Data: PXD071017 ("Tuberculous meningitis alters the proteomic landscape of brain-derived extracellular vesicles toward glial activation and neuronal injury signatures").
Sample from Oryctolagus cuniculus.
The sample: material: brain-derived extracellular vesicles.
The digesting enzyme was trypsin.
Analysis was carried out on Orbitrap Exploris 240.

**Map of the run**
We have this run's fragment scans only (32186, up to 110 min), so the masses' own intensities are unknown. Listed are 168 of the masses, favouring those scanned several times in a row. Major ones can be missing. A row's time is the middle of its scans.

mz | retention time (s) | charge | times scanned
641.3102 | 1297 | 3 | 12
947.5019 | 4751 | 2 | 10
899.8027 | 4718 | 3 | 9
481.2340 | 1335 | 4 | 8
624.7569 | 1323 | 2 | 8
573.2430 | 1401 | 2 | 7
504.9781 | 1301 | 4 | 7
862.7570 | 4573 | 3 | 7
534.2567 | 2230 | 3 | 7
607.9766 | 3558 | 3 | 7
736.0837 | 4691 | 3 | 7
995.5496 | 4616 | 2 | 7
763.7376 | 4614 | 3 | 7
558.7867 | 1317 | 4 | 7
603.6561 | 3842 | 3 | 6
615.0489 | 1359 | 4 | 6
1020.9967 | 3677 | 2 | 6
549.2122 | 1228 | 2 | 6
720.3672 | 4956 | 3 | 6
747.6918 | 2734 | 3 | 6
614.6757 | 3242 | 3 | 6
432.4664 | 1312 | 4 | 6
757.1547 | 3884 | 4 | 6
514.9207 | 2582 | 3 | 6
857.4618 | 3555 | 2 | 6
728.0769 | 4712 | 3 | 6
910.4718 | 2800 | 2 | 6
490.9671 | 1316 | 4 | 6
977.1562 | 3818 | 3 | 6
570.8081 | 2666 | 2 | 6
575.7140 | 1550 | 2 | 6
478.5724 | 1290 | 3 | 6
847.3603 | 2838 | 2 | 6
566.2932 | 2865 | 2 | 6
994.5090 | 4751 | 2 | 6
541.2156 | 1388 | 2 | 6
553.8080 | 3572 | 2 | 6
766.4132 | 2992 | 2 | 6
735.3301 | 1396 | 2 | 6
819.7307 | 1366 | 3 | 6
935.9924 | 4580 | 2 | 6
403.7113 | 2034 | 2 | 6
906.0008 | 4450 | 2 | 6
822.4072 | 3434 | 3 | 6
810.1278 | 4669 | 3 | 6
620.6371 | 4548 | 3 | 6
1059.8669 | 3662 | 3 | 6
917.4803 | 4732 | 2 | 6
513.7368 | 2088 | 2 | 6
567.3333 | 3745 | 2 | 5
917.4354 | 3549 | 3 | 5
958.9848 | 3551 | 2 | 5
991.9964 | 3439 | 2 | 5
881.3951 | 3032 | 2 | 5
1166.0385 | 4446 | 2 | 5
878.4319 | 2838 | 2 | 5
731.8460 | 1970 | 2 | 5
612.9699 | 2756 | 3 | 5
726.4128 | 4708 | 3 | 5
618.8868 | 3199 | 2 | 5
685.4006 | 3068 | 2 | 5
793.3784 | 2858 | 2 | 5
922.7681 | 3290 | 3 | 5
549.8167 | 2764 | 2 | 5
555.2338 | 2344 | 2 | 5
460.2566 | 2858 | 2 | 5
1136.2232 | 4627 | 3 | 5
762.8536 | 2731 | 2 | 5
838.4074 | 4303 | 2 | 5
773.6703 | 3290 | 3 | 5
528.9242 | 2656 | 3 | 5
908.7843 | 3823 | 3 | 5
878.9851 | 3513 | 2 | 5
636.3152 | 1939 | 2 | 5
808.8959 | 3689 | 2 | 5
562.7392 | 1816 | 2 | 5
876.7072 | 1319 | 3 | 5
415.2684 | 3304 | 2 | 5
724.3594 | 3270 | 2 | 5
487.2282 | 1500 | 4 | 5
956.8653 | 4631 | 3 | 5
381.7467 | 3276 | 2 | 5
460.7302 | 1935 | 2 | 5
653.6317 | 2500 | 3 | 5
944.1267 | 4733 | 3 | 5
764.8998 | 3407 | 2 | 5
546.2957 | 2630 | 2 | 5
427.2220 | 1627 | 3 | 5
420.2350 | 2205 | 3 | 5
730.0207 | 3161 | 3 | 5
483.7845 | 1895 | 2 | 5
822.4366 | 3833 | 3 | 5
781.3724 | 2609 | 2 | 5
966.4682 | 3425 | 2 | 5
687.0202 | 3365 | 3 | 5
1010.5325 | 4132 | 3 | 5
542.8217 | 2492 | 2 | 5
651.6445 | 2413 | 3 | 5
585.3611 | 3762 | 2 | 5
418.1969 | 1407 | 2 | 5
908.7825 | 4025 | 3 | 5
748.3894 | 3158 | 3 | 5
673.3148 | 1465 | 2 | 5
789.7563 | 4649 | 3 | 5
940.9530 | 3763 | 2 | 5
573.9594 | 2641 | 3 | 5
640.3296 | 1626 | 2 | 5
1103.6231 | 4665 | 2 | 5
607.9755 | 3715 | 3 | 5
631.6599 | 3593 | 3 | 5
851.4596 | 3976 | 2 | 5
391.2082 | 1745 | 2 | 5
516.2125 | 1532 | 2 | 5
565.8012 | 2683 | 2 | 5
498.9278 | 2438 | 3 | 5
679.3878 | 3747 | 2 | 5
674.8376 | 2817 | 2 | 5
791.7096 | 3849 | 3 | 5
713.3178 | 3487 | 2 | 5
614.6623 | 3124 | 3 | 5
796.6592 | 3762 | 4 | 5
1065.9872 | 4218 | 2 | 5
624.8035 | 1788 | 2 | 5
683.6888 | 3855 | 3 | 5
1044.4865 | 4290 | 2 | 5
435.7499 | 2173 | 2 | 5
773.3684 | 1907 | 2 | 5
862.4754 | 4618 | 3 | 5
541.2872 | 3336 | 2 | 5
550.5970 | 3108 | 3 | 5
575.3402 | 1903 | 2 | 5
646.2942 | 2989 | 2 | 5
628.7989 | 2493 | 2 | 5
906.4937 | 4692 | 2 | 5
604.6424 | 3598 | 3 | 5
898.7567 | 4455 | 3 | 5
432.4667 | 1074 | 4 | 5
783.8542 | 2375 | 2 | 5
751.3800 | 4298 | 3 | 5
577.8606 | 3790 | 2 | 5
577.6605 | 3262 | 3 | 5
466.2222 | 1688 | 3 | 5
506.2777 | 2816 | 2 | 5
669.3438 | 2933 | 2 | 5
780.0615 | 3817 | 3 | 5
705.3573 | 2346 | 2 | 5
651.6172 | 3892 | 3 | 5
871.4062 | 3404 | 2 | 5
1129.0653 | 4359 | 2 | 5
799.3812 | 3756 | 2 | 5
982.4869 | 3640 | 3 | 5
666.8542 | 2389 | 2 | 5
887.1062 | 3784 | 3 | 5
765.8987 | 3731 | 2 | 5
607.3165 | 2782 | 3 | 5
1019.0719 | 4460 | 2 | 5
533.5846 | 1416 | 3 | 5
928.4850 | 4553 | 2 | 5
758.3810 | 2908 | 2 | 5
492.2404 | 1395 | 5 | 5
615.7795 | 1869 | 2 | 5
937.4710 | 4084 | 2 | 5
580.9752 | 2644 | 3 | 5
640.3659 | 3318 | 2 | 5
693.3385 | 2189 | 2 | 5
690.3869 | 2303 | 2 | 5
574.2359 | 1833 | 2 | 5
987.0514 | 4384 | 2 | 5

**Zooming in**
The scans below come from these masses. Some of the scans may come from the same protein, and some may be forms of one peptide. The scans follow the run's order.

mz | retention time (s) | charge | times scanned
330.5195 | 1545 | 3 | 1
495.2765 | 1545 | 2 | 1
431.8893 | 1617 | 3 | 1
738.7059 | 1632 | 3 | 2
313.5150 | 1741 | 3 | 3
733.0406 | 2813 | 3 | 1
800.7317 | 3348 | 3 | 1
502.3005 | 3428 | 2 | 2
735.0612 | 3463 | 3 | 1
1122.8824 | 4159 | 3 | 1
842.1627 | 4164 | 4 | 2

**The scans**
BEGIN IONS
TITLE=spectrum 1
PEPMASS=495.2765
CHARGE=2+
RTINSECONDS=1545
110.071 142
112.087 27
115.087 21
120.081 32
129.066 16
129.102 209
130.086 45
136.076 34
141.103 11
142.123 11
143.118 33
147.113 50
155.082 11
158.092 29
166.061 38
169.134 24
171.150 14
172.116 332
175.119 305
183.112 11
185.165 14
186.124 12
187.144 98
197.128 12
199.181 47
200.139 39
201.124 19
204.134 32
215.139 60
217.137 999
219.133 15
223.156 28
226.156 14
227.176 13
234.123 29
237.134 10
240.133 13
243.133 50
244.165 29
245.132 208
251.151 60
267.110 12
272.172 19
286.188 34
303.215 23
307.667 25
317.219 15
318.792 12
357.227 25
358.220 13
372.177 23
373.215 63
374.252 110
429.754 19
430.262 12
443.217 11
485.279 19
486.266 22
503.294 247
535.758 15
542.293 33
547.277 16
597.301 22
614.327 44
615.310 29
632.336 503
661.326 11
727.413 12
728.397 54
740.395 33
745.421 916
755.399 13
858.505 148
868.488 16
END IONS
Candidate: MIIEEAKR
Confidence: 0.85
Not ruled out: MLLEEAKR - 0.15
The sequence fits with Ile and with Leu.
Protein: T-complex protein 1 subunit epsilon (CCT5, G1TMS5)
Fragment ions (top candidate):
immonium R-NH3: 112.087
y1-NH3: 158.092
y1: 175.119
int. II-CO: 199.181
int. AK: 200.139
int. IE-CO: 215.139
a2: 217.137
int. II: 227.176
int. IE: 243.133
b2: 245.132
y2-NH3: 286.188
y2: 303.215
y5-H2O++: 307.667
y3-NH3: 357.227
b3: 358.220
int. IEE: 372.177
y6++: 373.215
y3: 374.252
y7++: 429.754
int. IEEA: 443.217
y4-H2O: 485.279
parent-H2O++: 486.266
y4: 503.294
y5-H2O: 614.327
y5-NH3: 615.310
y5: 632.336
y6-H2O: 727.413
y6-NH3: 728.397
y6: 745.421
y7: 858.505

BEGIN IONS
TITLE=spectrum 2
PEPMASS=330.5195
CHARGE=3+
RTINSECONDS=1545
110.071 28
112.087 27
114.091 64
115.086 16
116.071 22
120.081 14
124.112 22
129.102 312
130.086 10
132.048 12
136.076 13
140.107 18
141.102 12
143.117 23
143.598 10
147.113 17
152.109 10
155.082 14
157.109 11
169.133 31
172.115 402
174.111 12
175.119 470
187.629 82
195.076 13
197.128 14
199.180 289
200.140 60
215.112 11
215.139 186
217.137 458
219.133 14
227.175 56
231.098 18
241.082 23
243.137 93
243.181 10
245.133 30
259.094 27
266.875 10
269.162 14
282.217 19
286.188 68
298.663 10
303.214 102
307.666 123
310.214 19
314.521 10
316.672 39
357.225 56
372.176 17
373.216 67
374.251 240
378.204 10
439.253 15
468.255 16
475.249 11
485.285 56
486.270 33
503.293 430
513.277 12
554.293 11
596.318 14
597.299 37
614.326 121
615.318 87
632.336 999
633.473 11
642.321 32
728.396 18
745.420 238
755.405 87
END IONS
The same neutral mass as scan 1, at another charge and at about the same time. Shared peaks include scan 1's b2, y1, y2, y3, y4, y5, y6 and y6++.
Candidate: MIIEEAKR
Confidence: 0.85
Not ruled out: MLLEEAKR - 0.15
The sequence fits with Ile and with Leu.
Protein: T-complex protein 1 subunit epsilon (CCT5, G1TMS5)
Fragment ions (top candidate):
immonium R-NH3: 112.087
y2-NH3++: 143.598
y2++: 152.109
y1-H2O: 157.109
y1: 175.119
y3++: 187.629
int. II-CO: 199.180
int. AK: 200.140
a2: 217.137
int. II: 227.175
int. EE-CO: 231.098
int. EE-H2O: 241.082
b2: 245.133
int. EE: 259.094
y2-NH3: 286.188
y2: 303.214
y5-H2O++: 307.666
y5++: 316.672
y3-NH3: 357.225
int. IEE: 372.176
y6++: 373.216
y3: 374.251
y4-H2O: 485.285
y4-NH3: 486.270
y4: 503.293
y5-H2O: 614.326
y5: 632.336
y6-NH3: 728.396
y6: 745.420

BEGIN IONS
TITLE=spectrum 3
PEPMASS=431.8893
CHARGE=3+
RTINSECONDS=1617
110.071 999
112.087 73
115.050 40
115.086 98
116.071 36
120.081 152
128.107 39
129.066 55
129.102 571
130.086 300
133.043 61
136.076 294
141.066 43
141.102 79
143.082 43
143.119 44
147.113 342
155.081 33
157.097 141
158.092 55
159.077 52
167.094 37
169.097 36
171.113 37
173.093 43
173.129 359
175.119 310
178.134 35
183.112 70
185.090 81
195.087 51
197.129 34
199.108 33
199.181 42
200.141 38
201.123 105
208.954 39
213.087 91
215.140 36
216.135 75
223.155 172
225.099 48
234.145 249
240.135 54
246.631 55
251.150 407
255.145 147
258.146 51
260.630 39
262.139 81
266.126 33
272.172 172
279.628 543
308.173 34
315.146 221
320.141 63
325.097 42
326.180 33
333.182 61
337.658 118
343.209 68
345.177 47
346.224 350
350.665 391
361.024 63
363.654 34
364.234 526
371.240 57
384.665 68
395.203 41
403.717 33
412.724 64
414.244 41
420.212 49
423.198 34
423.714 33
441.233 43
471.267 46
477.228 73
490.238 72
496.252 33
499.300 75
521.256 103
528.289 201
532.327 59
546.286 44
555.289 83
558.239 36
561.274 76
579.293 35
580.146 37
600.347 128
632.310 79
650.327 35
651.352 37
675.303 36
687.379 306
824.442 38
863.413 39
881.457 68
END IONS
Candidate: SPDLGHSTQVPR
Confidence: 0.99
Protein: Phosphofurin acidic cluster sorting protein 1 (PACS1, A0A5F9DF76)
Fragment ions:
immonium H: 110.071
immonium R-NH3: 112.087
a2: 157.097
y1-NH3: 158.092
y1: 175.119
b2: 185.090
y2-NH3: 255.145
y2: 272.172
int. LGH: 308.173
y3: 371.240
int. LGHS: 395.203
y7-H2O++: 403.717
y7++: 412.724
int. DLGH: 423.198
y8++: 441.233
y4: 499.300
y10-H2O++: 546.286
y10++: 555.289
y5: 600.347
y6: 687.379
y7: 824.442
y8: 881.457

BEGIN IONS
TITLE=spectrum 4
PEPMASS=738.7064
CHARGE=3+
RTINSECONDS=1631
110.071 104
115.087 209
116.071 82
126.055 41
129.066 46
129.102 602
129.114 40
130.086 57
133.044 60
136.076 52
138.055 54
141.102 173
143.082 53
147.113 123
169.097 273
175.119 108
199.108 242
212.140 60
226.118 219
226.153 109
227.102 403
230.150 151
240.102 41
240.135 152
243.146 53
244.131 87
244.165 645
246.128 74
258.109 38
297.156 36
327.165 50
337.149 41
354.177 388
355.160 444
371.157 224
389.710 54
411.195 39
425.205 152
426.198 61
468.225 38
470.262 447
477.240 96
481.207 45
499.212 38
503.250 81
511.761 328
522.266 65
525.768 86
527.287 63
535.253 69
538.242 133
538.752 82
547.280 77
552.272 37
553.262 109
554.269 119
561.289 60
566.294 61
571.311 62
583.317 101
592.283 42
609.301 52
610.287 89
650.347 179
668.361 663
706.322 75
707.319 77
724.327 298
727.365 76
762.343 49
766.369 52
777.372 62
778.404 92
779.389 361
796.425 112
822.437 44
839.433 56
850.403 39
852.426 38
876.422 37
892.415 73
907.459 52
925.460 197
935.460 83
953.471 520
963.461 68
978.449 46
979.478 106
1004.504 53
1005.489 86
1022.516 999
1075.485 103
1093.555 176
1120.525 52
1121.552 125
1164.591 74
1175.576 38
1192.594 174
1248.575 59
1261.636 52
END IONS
Candidate: TKPQQPASDPAAPEQPTPEPK
Confidence: 0.99
Protein: Rabphilin-3A (RPH3A, G1TT38)
Fragment ions:
int. AA-CO: 115.087
y1-H2O: 129.102
y1-NH3: 130.086
int. PA-CO: 141.102
int. AA: 143.082
y1: 147.113
int. PA: 169.097
int. PT: 199.108
b2-H2O: 212.140
int. PQ: 226.118
y2-H2O: 226.153
int. PE: 227.102
b2: 230.150
int. PAA: 240.135
y2: 244.165
int. EQ: 258.109
int. QPA: 297.156
int. QPT: 327.165
int. PEQ-H2O: 337.149
int. PQQ: 354.177
int. PEQ: 355.160
int. PASD: 371.157
y7-H2O++: 389.710
int. PTPE: 425.205
int. APEQ: 426.198
b9-H2O++: 468.225
y4: 470.262
b9++: 477.240
y9-NH3++: 503.250
y9++: 511.761
int. PQQPA: 522.266
b10++: 525.768
y10++: 547.280
b11-H2O++: 552.272
int. PEQPT: 553.262
b11++: 561.289
b5-NH3: 566.294
y5: 571.311
b5: 583.317
int. PQQPAS: 609.301
y6-H2O: 650.347
y6: 668.361
y7-H2O: 778.404
y7-NH3: 779.389
y7: 796.425
y8-H2O: 907.459
y8: 925.460
b9-H2O: 935.460
b9: 953.471
y9-H2O: 1004.504
y9-NH3: 1005.489
y9: 1022.516
y10: 1093.555
b11: 1121.552
y11: 1164.591
b12-NH3: 1175.576
b12: 1192.594
y12: 1261.636

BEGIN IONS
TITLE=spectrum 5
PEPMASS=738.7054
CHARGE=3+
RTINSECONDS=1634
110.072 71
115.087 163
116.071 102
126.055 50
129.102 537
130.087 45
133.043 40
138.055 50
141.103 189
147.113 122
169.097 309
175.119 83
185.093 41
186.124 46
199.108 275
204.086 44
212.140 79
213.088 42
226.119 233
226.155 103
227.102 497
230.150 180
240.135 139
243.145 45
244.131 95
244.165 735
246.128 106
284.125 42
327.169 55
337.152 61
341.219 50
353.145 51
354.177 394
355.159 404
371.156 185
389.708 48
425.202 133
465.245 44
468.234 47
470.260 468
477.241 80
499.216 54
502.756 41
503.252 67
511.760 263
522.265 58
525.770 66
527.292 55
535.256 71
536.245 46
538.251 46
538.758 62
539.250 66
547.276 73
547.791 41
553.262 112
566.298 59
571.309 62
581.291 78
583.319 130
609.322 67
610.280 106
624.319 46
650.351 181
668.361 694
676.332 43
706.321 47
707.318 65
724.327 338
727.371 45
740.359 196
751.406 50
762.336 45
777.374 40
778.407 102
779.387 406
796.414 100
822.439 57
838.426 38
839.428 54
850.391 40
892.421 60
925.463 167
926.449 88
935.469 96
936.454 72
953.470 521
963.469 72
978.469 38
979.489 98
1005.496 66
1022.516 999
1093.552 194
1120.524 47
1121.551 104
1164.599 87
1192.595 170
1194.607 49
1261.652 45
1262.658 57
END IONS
Same precursor as scan 4 and at about the same time. Recurring here: that scan's y7, y8, y9, y9++, y10, y10++, y11 and y12.
Candidate: TKPQQPASDPAAPEQPTPEPK
Confidence: 0.99
Protein: Rabphilin-3A (RPH3A, G1TT38)
Fragment ions:
y1-H2O: 129.102
y1-NH3: 130.087
int. PA-CO: 141.103
y1: 147.113
int. PA: 169.097
int. DP-CO: 185.093
int. PT: 199.108
b2-H2O: 212.140
int. DP: 213.088
int. PQ: 226.119
y2-H2O: 226.155
int. PE: 227.102
b2: 230.150
int. PAA: 240.135
y2: 244.165
int. DPA: 284.125
int. QPT: 327.169
int. PEQ-H2O: 337.152
int. PQQ: 354.177
int. PEQ: 355.159
int. PASD: 371.156
y7-H2O++: 389.708
int. PTPE: 425.202
b9-H2O++: 468.234
y4: 470.260
b9++: 477.241
y9-H2O++: 502.756
y9-NH3++: 503.252
y9++: 511.760
int. PQQPA: 522.265
int. PASDPA: 539.250
y10++: 547.276
int. PEQPT: 553.262
b5-NH3: 566.298
y5: 571.309
b5: 583.319
y6-H2O: 650.351
y6: 668.361
b7: 751.406
y7-H2O: 778.407
y7-NH3: 779.387
y7: 796.414
y8: 925.463
b9: 953.470
y9-NH3: 1005.496
y9: 1022.516
y10: 1093.552
b11: 1121.551
y11: 1164.599
b12: 1192.595
y12: 1261.652
y12 M+1: 1262.658

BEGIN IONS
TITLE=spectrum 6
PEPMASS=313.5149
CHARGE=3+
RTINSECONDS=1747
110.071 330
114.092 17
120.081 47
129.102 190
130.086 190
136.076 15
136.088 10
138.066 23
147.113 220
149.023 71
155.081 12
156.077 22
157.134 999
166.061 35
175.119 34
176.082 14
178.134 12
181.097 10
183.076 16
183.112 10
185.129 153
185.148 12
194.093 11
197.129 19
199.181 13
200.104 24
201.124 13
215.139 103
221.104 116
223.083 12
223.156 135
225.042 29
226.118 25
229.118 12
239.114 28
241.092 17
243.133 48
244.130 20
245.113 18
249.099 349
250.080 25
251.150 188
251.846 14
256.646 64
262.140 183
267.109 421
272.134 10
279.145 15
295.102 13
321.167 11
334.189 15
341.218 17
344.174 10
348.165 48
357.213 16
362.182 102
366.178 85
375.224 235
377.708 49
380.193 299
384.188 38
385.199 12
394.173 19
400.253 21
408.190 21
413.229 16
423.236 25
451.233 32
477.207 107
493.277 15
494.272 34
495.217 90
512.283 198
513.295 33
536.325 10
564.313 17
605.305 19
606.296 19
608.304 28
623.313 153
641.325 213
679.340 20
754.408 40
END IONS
Candidate: IAIEHLDK
Confidence: 0.99
Protein: T-complex protein 1 subunit epsilon (CCT5, G1TMS5)
Fragment ions:
immonium H: 110.071
y1-H2O: 129.102
y1-NH3: 130.086
y1: 147.113
a2: 157.134
b2: 185.129
int. LD-CO: 201.124
int. IE-CO: 215.139
int. HL-CO: 223.156
int. LD: 229.118
int. EH-CO: 239.114
int. IE: 243.133
y2-H2O: 244.130
y2-NH3: 245.113
int. EH-H2O: 249.099
int. HL: 251.150
y4++: 256.646
y2: 262.140
int. EH: 267.109
y5++: 321.167
y3-H2O: 357.213
int. IEH-H2O: 362.182
int. HLD: 366.178
y3: 375.224
y6++: 377.708
int. IEH: 380.193
y7++: 413.229
int. AIEH: 451.233
int. IEHL: 493.277
y4-H2O: 494.272
int. EHLD: 495.217
y4: 512.283
b5: 564.313
y5-H2O: 623.313
y5: 641.325
y6: 754.408

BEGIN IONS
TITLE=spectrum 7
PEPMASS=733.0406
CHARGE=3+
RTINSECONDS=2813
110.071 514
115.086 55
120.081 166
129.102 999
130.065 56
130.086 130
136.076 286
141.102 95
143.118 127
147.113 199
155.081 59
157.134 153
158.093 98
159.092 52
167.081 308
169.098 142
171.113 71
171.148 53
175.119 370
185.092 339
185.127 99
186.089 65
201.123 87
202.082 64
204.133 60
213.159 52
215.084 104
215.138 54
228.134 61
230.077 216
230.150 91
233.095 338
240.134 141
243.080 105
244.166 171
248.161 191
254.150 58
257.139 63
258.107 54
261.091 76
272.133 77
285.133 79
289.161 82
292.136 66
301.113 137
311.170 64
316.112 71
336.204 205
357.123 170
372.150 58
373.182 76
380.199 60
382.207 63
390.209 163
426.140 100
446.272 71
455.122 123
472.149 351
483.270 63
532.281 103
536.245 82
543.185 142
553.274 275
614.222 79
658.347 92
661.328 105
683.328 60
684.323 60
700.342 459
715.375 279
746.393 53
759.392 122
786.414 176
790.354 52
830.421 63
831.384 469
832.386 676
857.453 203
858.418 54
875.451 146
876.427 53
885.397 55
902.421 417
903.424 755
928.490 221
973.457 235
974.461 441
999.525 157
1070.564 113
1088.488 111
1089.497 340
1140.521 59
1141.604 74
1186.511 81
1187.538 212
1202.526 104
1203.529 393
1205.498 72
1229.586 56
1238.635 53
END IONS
Candidate: not identified
Some peaks fit a peptide that may have been co-isolated: EMNDAAMFYTNR [z=2] - y1 175.119, b2 261.091, y2 289.161, y3 390.209, y4 553.274, y5 700.342, y6 831.384, y7 902.421, y8 973.457, y9 1088.488, y10 1202.526

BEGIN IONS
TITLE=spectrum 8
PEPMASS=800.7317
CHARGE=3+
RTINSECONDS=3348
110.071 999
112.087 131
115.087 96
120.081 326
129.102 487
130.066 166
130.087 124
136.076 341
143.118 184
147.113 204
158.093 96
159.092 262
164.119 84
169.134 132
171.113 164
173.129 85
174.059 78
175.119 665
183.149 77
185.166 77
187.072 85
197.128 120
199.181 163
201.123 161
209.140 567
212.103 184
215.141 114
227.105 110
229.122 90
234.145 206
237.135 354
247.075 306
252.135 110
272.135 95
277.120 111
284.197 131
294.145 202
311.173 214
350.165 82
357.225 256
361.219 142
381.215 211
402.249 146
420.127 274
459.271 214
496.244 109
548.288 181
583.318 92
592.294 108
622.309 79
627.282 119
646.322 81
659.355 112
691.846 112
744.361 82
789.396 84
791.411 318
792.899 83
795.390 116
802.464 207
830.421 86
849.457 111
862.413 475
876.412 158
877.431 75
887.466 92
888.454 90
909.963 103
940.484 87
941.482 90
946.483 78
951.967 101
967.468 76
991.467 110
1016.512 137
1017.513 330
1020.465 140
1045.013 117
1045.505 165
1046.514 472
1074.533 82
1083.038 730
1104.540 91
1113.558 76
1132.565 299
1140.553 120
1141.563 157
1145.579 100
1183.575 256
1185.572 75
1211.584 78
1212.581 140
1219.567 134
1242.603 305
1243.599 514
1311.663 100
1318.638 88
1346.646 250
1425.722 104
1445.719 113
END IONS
Candidate: NPVWNETLVYHGITEEDVQR at M+1
Confidence: 0.99
Protein: Rabphilin-3A (RPH3A, G1TT38)
Fragment ions:
immonium H: 110.071
immonium R-NH3: 112.087
immonium Y: 136.076
y1-NH3: 158.093
immonium W: 159.092
y1: 175.119
b2: 212.103
b3-NH3: 294.145
b3: 311.173
y3: 402.249
y10++: 592.294
y5: 646.322
y14++: 830.421
y7: 876.412
b15++: 877.431
y16++: 951.967
y17++: 1045.013
y9: 1046.514
b19-NH3++: 1104.540
y10: 1183.575
y11: 1346.646
y12: 1445.719

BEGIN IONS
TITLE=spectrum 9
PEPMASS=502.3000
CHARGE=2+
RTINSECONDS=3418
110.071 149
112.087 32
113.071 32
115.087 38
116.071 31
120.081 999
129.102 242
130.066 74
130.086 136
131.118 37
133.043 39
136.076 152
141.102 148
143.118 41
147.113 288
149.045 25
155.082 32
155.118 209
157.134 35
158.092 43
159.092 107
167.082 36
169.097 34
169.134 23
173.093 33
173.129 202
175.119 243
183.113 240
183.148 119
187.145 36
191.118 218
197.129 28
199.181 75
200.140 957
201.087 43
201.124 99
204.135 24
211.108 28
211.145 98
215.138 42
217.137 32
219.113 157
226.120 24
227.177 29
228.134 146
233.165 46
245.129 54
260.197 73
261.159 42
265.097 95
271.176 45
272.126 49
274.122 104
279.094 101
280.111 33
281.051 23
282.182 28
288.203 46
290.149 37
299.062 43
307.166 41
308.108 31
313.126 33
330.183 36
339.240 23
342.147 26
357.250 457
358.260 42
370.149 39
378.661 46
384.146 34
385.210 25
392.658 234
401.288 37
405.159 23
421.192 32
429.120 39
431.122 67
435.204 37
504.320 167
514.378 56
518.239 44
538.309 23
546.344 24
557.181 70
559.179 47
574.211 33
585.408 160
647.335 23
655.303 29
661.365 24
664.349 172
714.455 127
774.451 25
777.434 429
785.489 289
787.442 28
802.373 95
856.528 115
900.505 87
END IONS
Candidate: FAAEALLLR
Confidence: 0.99
Protein: Mitochondrial import receptor subunit TOM70 (TOMM70, G1SF32)
Fragment ions:
immonium R-NH3: 112.087
immonium F: 120.081
y1-NH3: 158.092
y1: 175.119
a2: 191.118
b2: 219.113
y2-NH3: 271.176
int. AAE: 272.126
y2: 288.203
b3: 290.149
int. AEAL: 385.210
y3: 401.288
y5: 585.408
y6: 714.455
y7: 785.489
y8: 856.528
Apparently also in the isolation window: NILC[Carbamidomethyl]FPIK [z=2] - y1 147.113, b2 228.134, y2 260.197, y3 357.250, y4 504.320, y5 664.349, y6 777.434

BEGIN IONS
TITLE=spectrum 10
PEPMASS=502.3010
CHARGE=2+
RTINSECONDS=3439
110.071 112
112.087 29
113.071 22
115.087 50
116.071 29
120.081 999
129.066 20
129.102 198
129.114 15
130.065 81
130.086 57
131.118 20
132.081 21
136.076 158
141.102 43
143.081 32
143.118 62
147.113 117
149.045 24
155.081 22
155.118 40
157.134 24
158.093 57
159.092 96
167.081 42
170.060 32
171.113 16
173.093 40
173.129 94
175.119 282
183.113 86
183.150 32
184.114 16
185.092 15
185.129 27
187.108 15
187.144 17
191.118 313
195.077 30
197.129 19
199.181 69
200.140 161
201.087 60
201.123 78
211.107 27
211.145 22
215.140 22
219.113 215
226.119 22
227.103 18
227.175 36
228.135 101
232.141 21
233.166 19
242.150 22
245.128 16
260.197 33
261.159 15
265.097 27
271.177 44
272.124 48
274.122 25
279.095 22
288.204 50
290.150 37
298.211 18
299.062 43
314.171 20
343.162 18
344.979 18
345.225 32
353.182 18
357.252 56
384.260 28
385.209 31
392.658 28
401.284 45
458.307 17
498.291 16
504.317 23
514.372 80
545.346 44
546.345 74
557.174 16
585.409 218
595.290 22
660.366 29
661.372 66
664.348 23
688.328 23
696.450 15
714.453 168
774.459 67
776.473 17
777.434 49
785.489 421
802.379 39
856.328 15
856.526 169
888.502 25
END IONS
The same precursor as scan 9 and at about the same time. Shared peaks include that scan's b3, y1, y2, y3, y5, y6, y7 and y8.
Candidate: FAAEALLLR
Confidence: 0.99
Protein: Mitochondrial import receptor subunit TOM70 (TOMM70, G1SF32)
Fragment ions:
immonium R-NH3: 112.087
int. AA-CO: 115.087
immonium F: 120.081
immonium R: 129.114
int. AA: 143.081
int. AL-CO: 157.134
y1-NH3: 158.093
int. AE-CO: 173.093
y1: 175.119
int. AL: 185.129
a2: 191.118
int. LL-CO: 199.181
int. AE: 201.087
b2: 219.113
int. LL: 227.175
y2-NH3: 271.177
int. AAE: 272.124
y2: 288.204
b3: 290.150
int. ALL: 298.211
int. EAL: 314.171
int. AAEA: 343.162
y3-NH3: 384.260
int. AEAL: 385.209
y3: 401.284
y4: 514.372
y5: 585.409
y6: 714.453
y7: 785.489
y8: 856.526
Apparently also in the isolation window: NILC[Carbamidomethyl]FPIK [z=2] - y1 147.113, b2 228.135, y2 260.197, y3 357.252, y4 504.317, y5 664.348, y6 777.434

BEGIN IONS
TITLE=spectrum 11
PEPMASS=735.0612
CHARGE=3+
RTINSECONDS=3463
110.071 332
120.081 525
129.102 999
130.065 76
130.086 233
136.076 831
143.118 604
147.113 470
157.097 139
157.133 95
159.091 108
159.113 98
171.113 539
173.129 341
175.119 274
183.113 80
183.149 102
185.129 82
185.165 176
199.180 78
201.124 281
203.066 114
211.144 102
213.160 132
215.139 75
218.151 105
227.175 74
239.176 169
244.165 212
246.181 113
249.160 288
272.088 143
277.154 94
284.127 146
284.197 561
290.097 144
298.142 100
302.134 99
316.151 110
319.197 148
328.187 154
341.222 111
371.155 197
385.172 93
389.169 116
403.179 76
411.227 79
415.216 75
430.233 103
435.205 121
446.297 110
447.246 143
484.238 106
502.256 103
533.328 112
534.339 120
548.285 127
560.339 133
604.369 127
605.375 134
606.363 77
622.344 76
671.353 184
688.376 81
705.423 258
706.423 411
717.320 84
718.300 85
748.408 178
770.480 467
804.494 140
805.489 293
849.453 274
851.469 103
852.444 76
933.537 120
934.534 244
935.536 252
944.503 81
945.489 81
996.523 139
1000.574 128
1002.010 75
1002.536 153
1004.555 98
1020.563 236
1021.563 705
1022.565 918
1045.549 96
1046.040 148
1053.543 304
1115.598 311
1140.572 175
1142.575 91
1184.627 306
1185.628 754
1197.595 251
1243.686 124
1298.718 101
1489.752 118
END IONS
Candidate: ISDSVLVDMKDTEPLIQTAK
Confidence: 0.90
Protein: T-complex protein 1 subunit epsilon (CCT5, G1TMS5)
Fragment ions:
y1-H2O: 129.102
y1-NH3: 130.086
y1: 147.113
a2: 173.129
b2-H2O: 183.113
b2: 201.124
y2: 218.151
b3-H2O: 298.142
b3: 316.151
y3: 319.197
b4-H2O: 385.172
b4: 403.179
y4-NH3: 430.233
b5-H2O: 484.238
b5: 502.256
y5: 560.339
y11++: 622.344
y7: 770.480
y15++: 851.469
y17++: 944.503
y9: 1000.574
y18++: 1002.010
y19++: 1045.549
y10: 1115.598
y11: 1243.686
y13: 1489.752

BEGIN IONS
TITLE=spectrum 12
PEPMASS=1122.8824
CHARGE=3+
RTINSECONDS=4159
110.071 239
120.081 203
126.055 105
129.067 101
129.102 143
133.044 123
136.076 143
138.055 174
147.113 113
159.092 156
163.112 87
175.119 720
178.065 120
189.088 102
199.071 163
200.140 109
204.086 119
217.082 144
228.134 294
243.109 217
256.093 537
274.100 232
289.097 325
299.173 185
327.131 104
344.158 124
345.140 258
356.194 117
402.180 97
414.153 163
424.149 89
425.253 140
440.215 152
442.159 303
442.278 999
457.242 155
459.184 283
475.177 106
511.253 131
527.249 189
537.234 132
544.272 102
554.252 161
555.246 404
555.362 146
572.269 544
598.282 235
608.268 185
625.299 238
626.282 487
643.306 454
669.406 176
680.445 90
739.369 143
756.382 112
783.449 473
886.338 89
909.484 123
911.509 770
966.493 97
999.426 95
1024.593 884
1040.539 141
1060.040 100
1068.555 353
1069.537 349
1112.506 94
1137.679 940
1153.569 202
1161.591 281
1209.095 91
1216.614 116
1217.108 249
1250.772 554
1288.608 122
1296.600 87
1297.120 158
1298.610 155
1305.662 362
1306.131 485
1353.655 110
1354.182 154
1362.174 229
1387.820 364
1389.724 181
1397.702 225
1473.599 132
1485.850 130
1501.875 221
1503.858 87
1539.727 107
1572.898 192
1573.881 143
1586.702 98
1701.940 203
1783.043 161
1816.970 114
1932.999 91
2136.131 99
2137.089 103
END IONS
Candidate: DTGANLAIC[Carbamidomethyl]QWGFDDEANHLLLQNNLPAVR at M+1
Confidence: 0.98
Protein: T-complex protein 1 subunit epsilon (CCT5, G1TMS5)
Fragment ions:
immonium H: 110.071
immonium F: 120.081
int. GA: 129.067
immonium C(cam): 133.044
immonium W: 159.092
y1: 175.119
a2: 189.088
b2-H2O: 199.071
int. NL-CO: 200.140
b2: 217.082
int. NL: 228.134
int. QN: 243.109
b3-H2O: 256.093
int. C[Carbamidomethyl]Q: 289.097
int. ANL: 299.173
b4-H2O: 327.131
int. TGAN: 344.158
b4: 345.140
int. LQN: 356.194
int. IC[Carbamidomethyl]Q: 402.180
y4-NH3: 425.253
b5-NH3: 442.159
y4: 442.278
b5: 459.184
int. C[Carbamidomethyl]QW: 475.177
a6: 544.272
b6-H2O: 554.252
b6-NH3: 555.246
y5: 555.362
b6: 572.269
b7-H2O: 625.299
b7-NH3: 626.282
b7: 643.306
y6: 669.406
b8-NH3: 739.369
b8: 756.382
y7: 783.449
y8: 911.509
y17++: 966.493
y9: 1024.593
y19-NH3++: 1060.040
y19++: 1068.555
y10: 1137.679
y20++: 1161.591
y21-H2O++: 1216.614
y21-NH3++: 1217.108
y11: 1250.772
y22-NH3++: 1297.120
y23-NH3++: 1353.655
y23++: 1362.174
y12: 1387.820
y24++: 1397.702
y13: 1501.875
y14: 1572.898
y15: 1701.940
y16: 1816.970

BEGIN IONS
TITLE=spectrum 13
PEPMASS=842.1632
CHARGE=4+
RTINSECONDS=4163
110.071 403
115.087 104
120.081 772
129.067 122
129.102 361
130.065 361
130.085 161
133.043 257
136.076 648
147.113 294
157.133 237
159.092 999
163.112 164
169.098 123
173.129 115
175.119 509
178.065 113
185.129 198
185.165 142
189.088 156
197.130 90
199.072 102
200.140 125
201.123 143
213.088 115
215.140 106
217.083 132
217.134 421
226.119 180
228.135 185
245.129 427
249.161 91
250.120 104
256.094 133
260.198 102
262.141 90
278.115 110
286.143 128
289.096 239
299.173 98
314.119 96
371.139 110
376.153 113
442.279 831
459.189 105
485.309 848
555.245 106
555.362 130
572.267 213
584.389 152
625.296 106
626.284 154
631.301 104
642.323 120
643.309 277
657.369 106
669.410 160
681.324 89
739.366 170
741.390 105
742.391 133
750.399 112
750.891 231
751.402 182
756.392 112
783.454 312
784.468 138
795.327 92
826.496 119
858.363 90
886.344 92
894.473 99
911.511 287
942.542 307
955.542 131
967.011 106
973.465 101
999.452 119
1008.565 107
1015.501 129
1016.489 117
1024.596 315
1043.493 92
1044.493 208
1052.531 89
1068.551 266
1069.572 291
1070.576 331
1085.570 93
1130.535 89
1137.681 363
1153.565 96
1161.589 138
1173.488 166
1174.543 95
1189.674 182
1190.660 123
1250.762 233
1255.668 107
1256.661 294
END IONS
Candidate: DTGANLAIC[Carbamidomethyl]QWGFDDEANHLLLQNNLPAVR
Confidence: 0.99
Protein: T-complex protein 1 subunit epsilon (CCT5, G1TMS5)
Fragment ions:
immonium H: 110.071
immonium F: 120.081
immonium C(cam): 133.043
immonium W: 159.092
y1: 175.119
a2: 189.088
b2-H2O: 199.072
b2: 217.083
b3-H2O: 256.094
int. ANL: 299.173
y4: 442.279
b5: 459.189
b6-NH3: 555.245
y5: 555.362
b6: 572.267
b7-H2O: 625.296
b7-NH3: 626.284
b7: 643.309
y6: 669.410
b8-NH3: 739.366
b8: 756.392
y7: 783.454
y8-NH3: 894.473
y8: 911.511
a10: 1016.489
y9: 1024.596
b10: 1044.493
y19++: 1068.551
y10: 1137.681
y20++: 1161.589
y11: 1250.762

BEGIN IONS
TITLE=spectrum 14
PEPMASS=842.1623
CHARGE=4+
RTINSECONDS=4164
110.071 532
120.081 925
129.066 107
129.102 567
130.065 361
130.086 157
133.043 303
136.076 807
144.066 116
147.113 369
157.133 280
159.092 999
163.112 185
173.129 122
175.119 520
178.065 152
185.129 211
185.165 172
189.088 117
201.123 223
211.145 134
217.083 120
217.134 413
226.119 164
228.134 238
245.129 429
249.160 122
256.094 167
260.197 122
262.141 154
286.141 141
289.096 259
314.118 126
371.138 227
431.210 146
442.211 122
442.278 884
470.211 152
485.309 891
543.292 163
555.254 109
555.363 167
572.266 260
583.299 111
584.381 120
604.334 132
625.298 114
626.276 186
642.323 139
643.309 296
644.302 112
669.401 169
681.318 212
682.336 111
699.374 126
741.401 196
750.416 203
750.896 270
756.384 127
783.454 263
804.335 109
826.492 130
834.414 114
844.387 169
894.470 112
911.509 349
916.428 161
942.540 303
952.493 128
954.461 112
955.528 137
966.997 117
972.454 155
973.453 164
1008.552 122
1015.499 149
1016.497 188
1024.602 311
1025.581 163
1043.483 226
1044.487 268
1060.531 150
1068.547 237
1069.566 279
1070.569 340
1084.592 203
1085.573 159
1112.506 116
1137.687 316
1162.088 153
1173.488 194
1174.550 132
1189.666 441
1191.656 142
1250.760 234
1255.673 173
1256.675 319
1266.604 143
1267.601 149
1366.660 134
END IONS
Same precursor as scan 13 and at about the same time. Recurring here: scan 13's y5, y6, y7, y8, y9, y10, y11 and y19++.
Candidate: DTGANLAIC[Carbamidomethyl]QWGFDDEANHLLLQNNLPAVR
Confidence: 0.99
Protein: T-complex protein 1 subunit epsilon (CCT5, G1TMS5)
Fragment ions:
immonium H: 110.071
immonium F: 120.081
immonium C(cam): 133.043
immonium W: 159.092
y1: 175.119
a2: 189.088
b2: 217.083
b3-H2O: 256.094
y4: 442.278
y5: 555.363
b6: 572.266
b7-H2O: 625.298
b7-NH3: 626.276
b7: 643.309
y6: 669.401
b8: 756.384
y7: 783.454
y8-NH3: 894.470
y8: 911.509
b9: 916.428
y9: 1024.602
b10: 1044.487
y19++: 1068.547
y10: 1137.687
y11: 1250.760
Apparently also in the isolation window: VHTVEDYQAIVDAEWNILYDK [z=3] - y1 147.113, y2 262.141, b6 681.318, b7 844.387, b9 1043.483, y10 1266.604

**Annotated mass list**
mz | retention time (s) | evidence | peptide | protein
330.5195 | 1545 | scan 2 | MIIEEAKR | CCT5
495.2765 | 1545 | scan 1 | MIIEEAKR | CCT5
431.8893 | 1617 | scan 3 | SPDLGHSTQVPR | PACS1
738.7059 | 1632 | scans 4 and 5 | TKPQQPASDPAAPEQPTPEPK | RPH3A
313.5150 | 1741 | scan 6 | IAIEHLDK | CCT5
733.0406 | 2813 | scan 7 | no label | -
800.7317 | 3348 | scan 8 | NPVWNETLVYHGITEEDVQR at M+1 | RPH3A
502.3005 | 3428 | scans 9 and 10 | FAAEALLLR | TOMM70
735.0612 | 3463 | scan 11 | ISDSVLVDMKDTEPLIQTAK | CCT5
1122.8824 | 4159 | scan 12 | DTGANLAIC[Carbamidomethyl]QWGFDDEANHLLLQNNLPAVR at M+1 | CCT5
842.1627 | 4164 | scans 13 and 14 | DTGANLAIC[Carbamidomethyl]QWGFDDEANHLLLQNNLPAVR | CCT5

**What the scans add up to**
- Scans 1, 2, 6, 11, 12, 13 and 14: 4 peptides of T-complex protein 1 subunit epsilon (CCT5, G1TMS5). These scans cover residues 143-170, 294-323 and 393-400 of its 541 residues.
- Scans 4, 5 and 8: 2 peptides of Rabphilin-3A (RPH3A, G1TT38). These scans cover residues 238-258 and 488-507 of its 726 residues.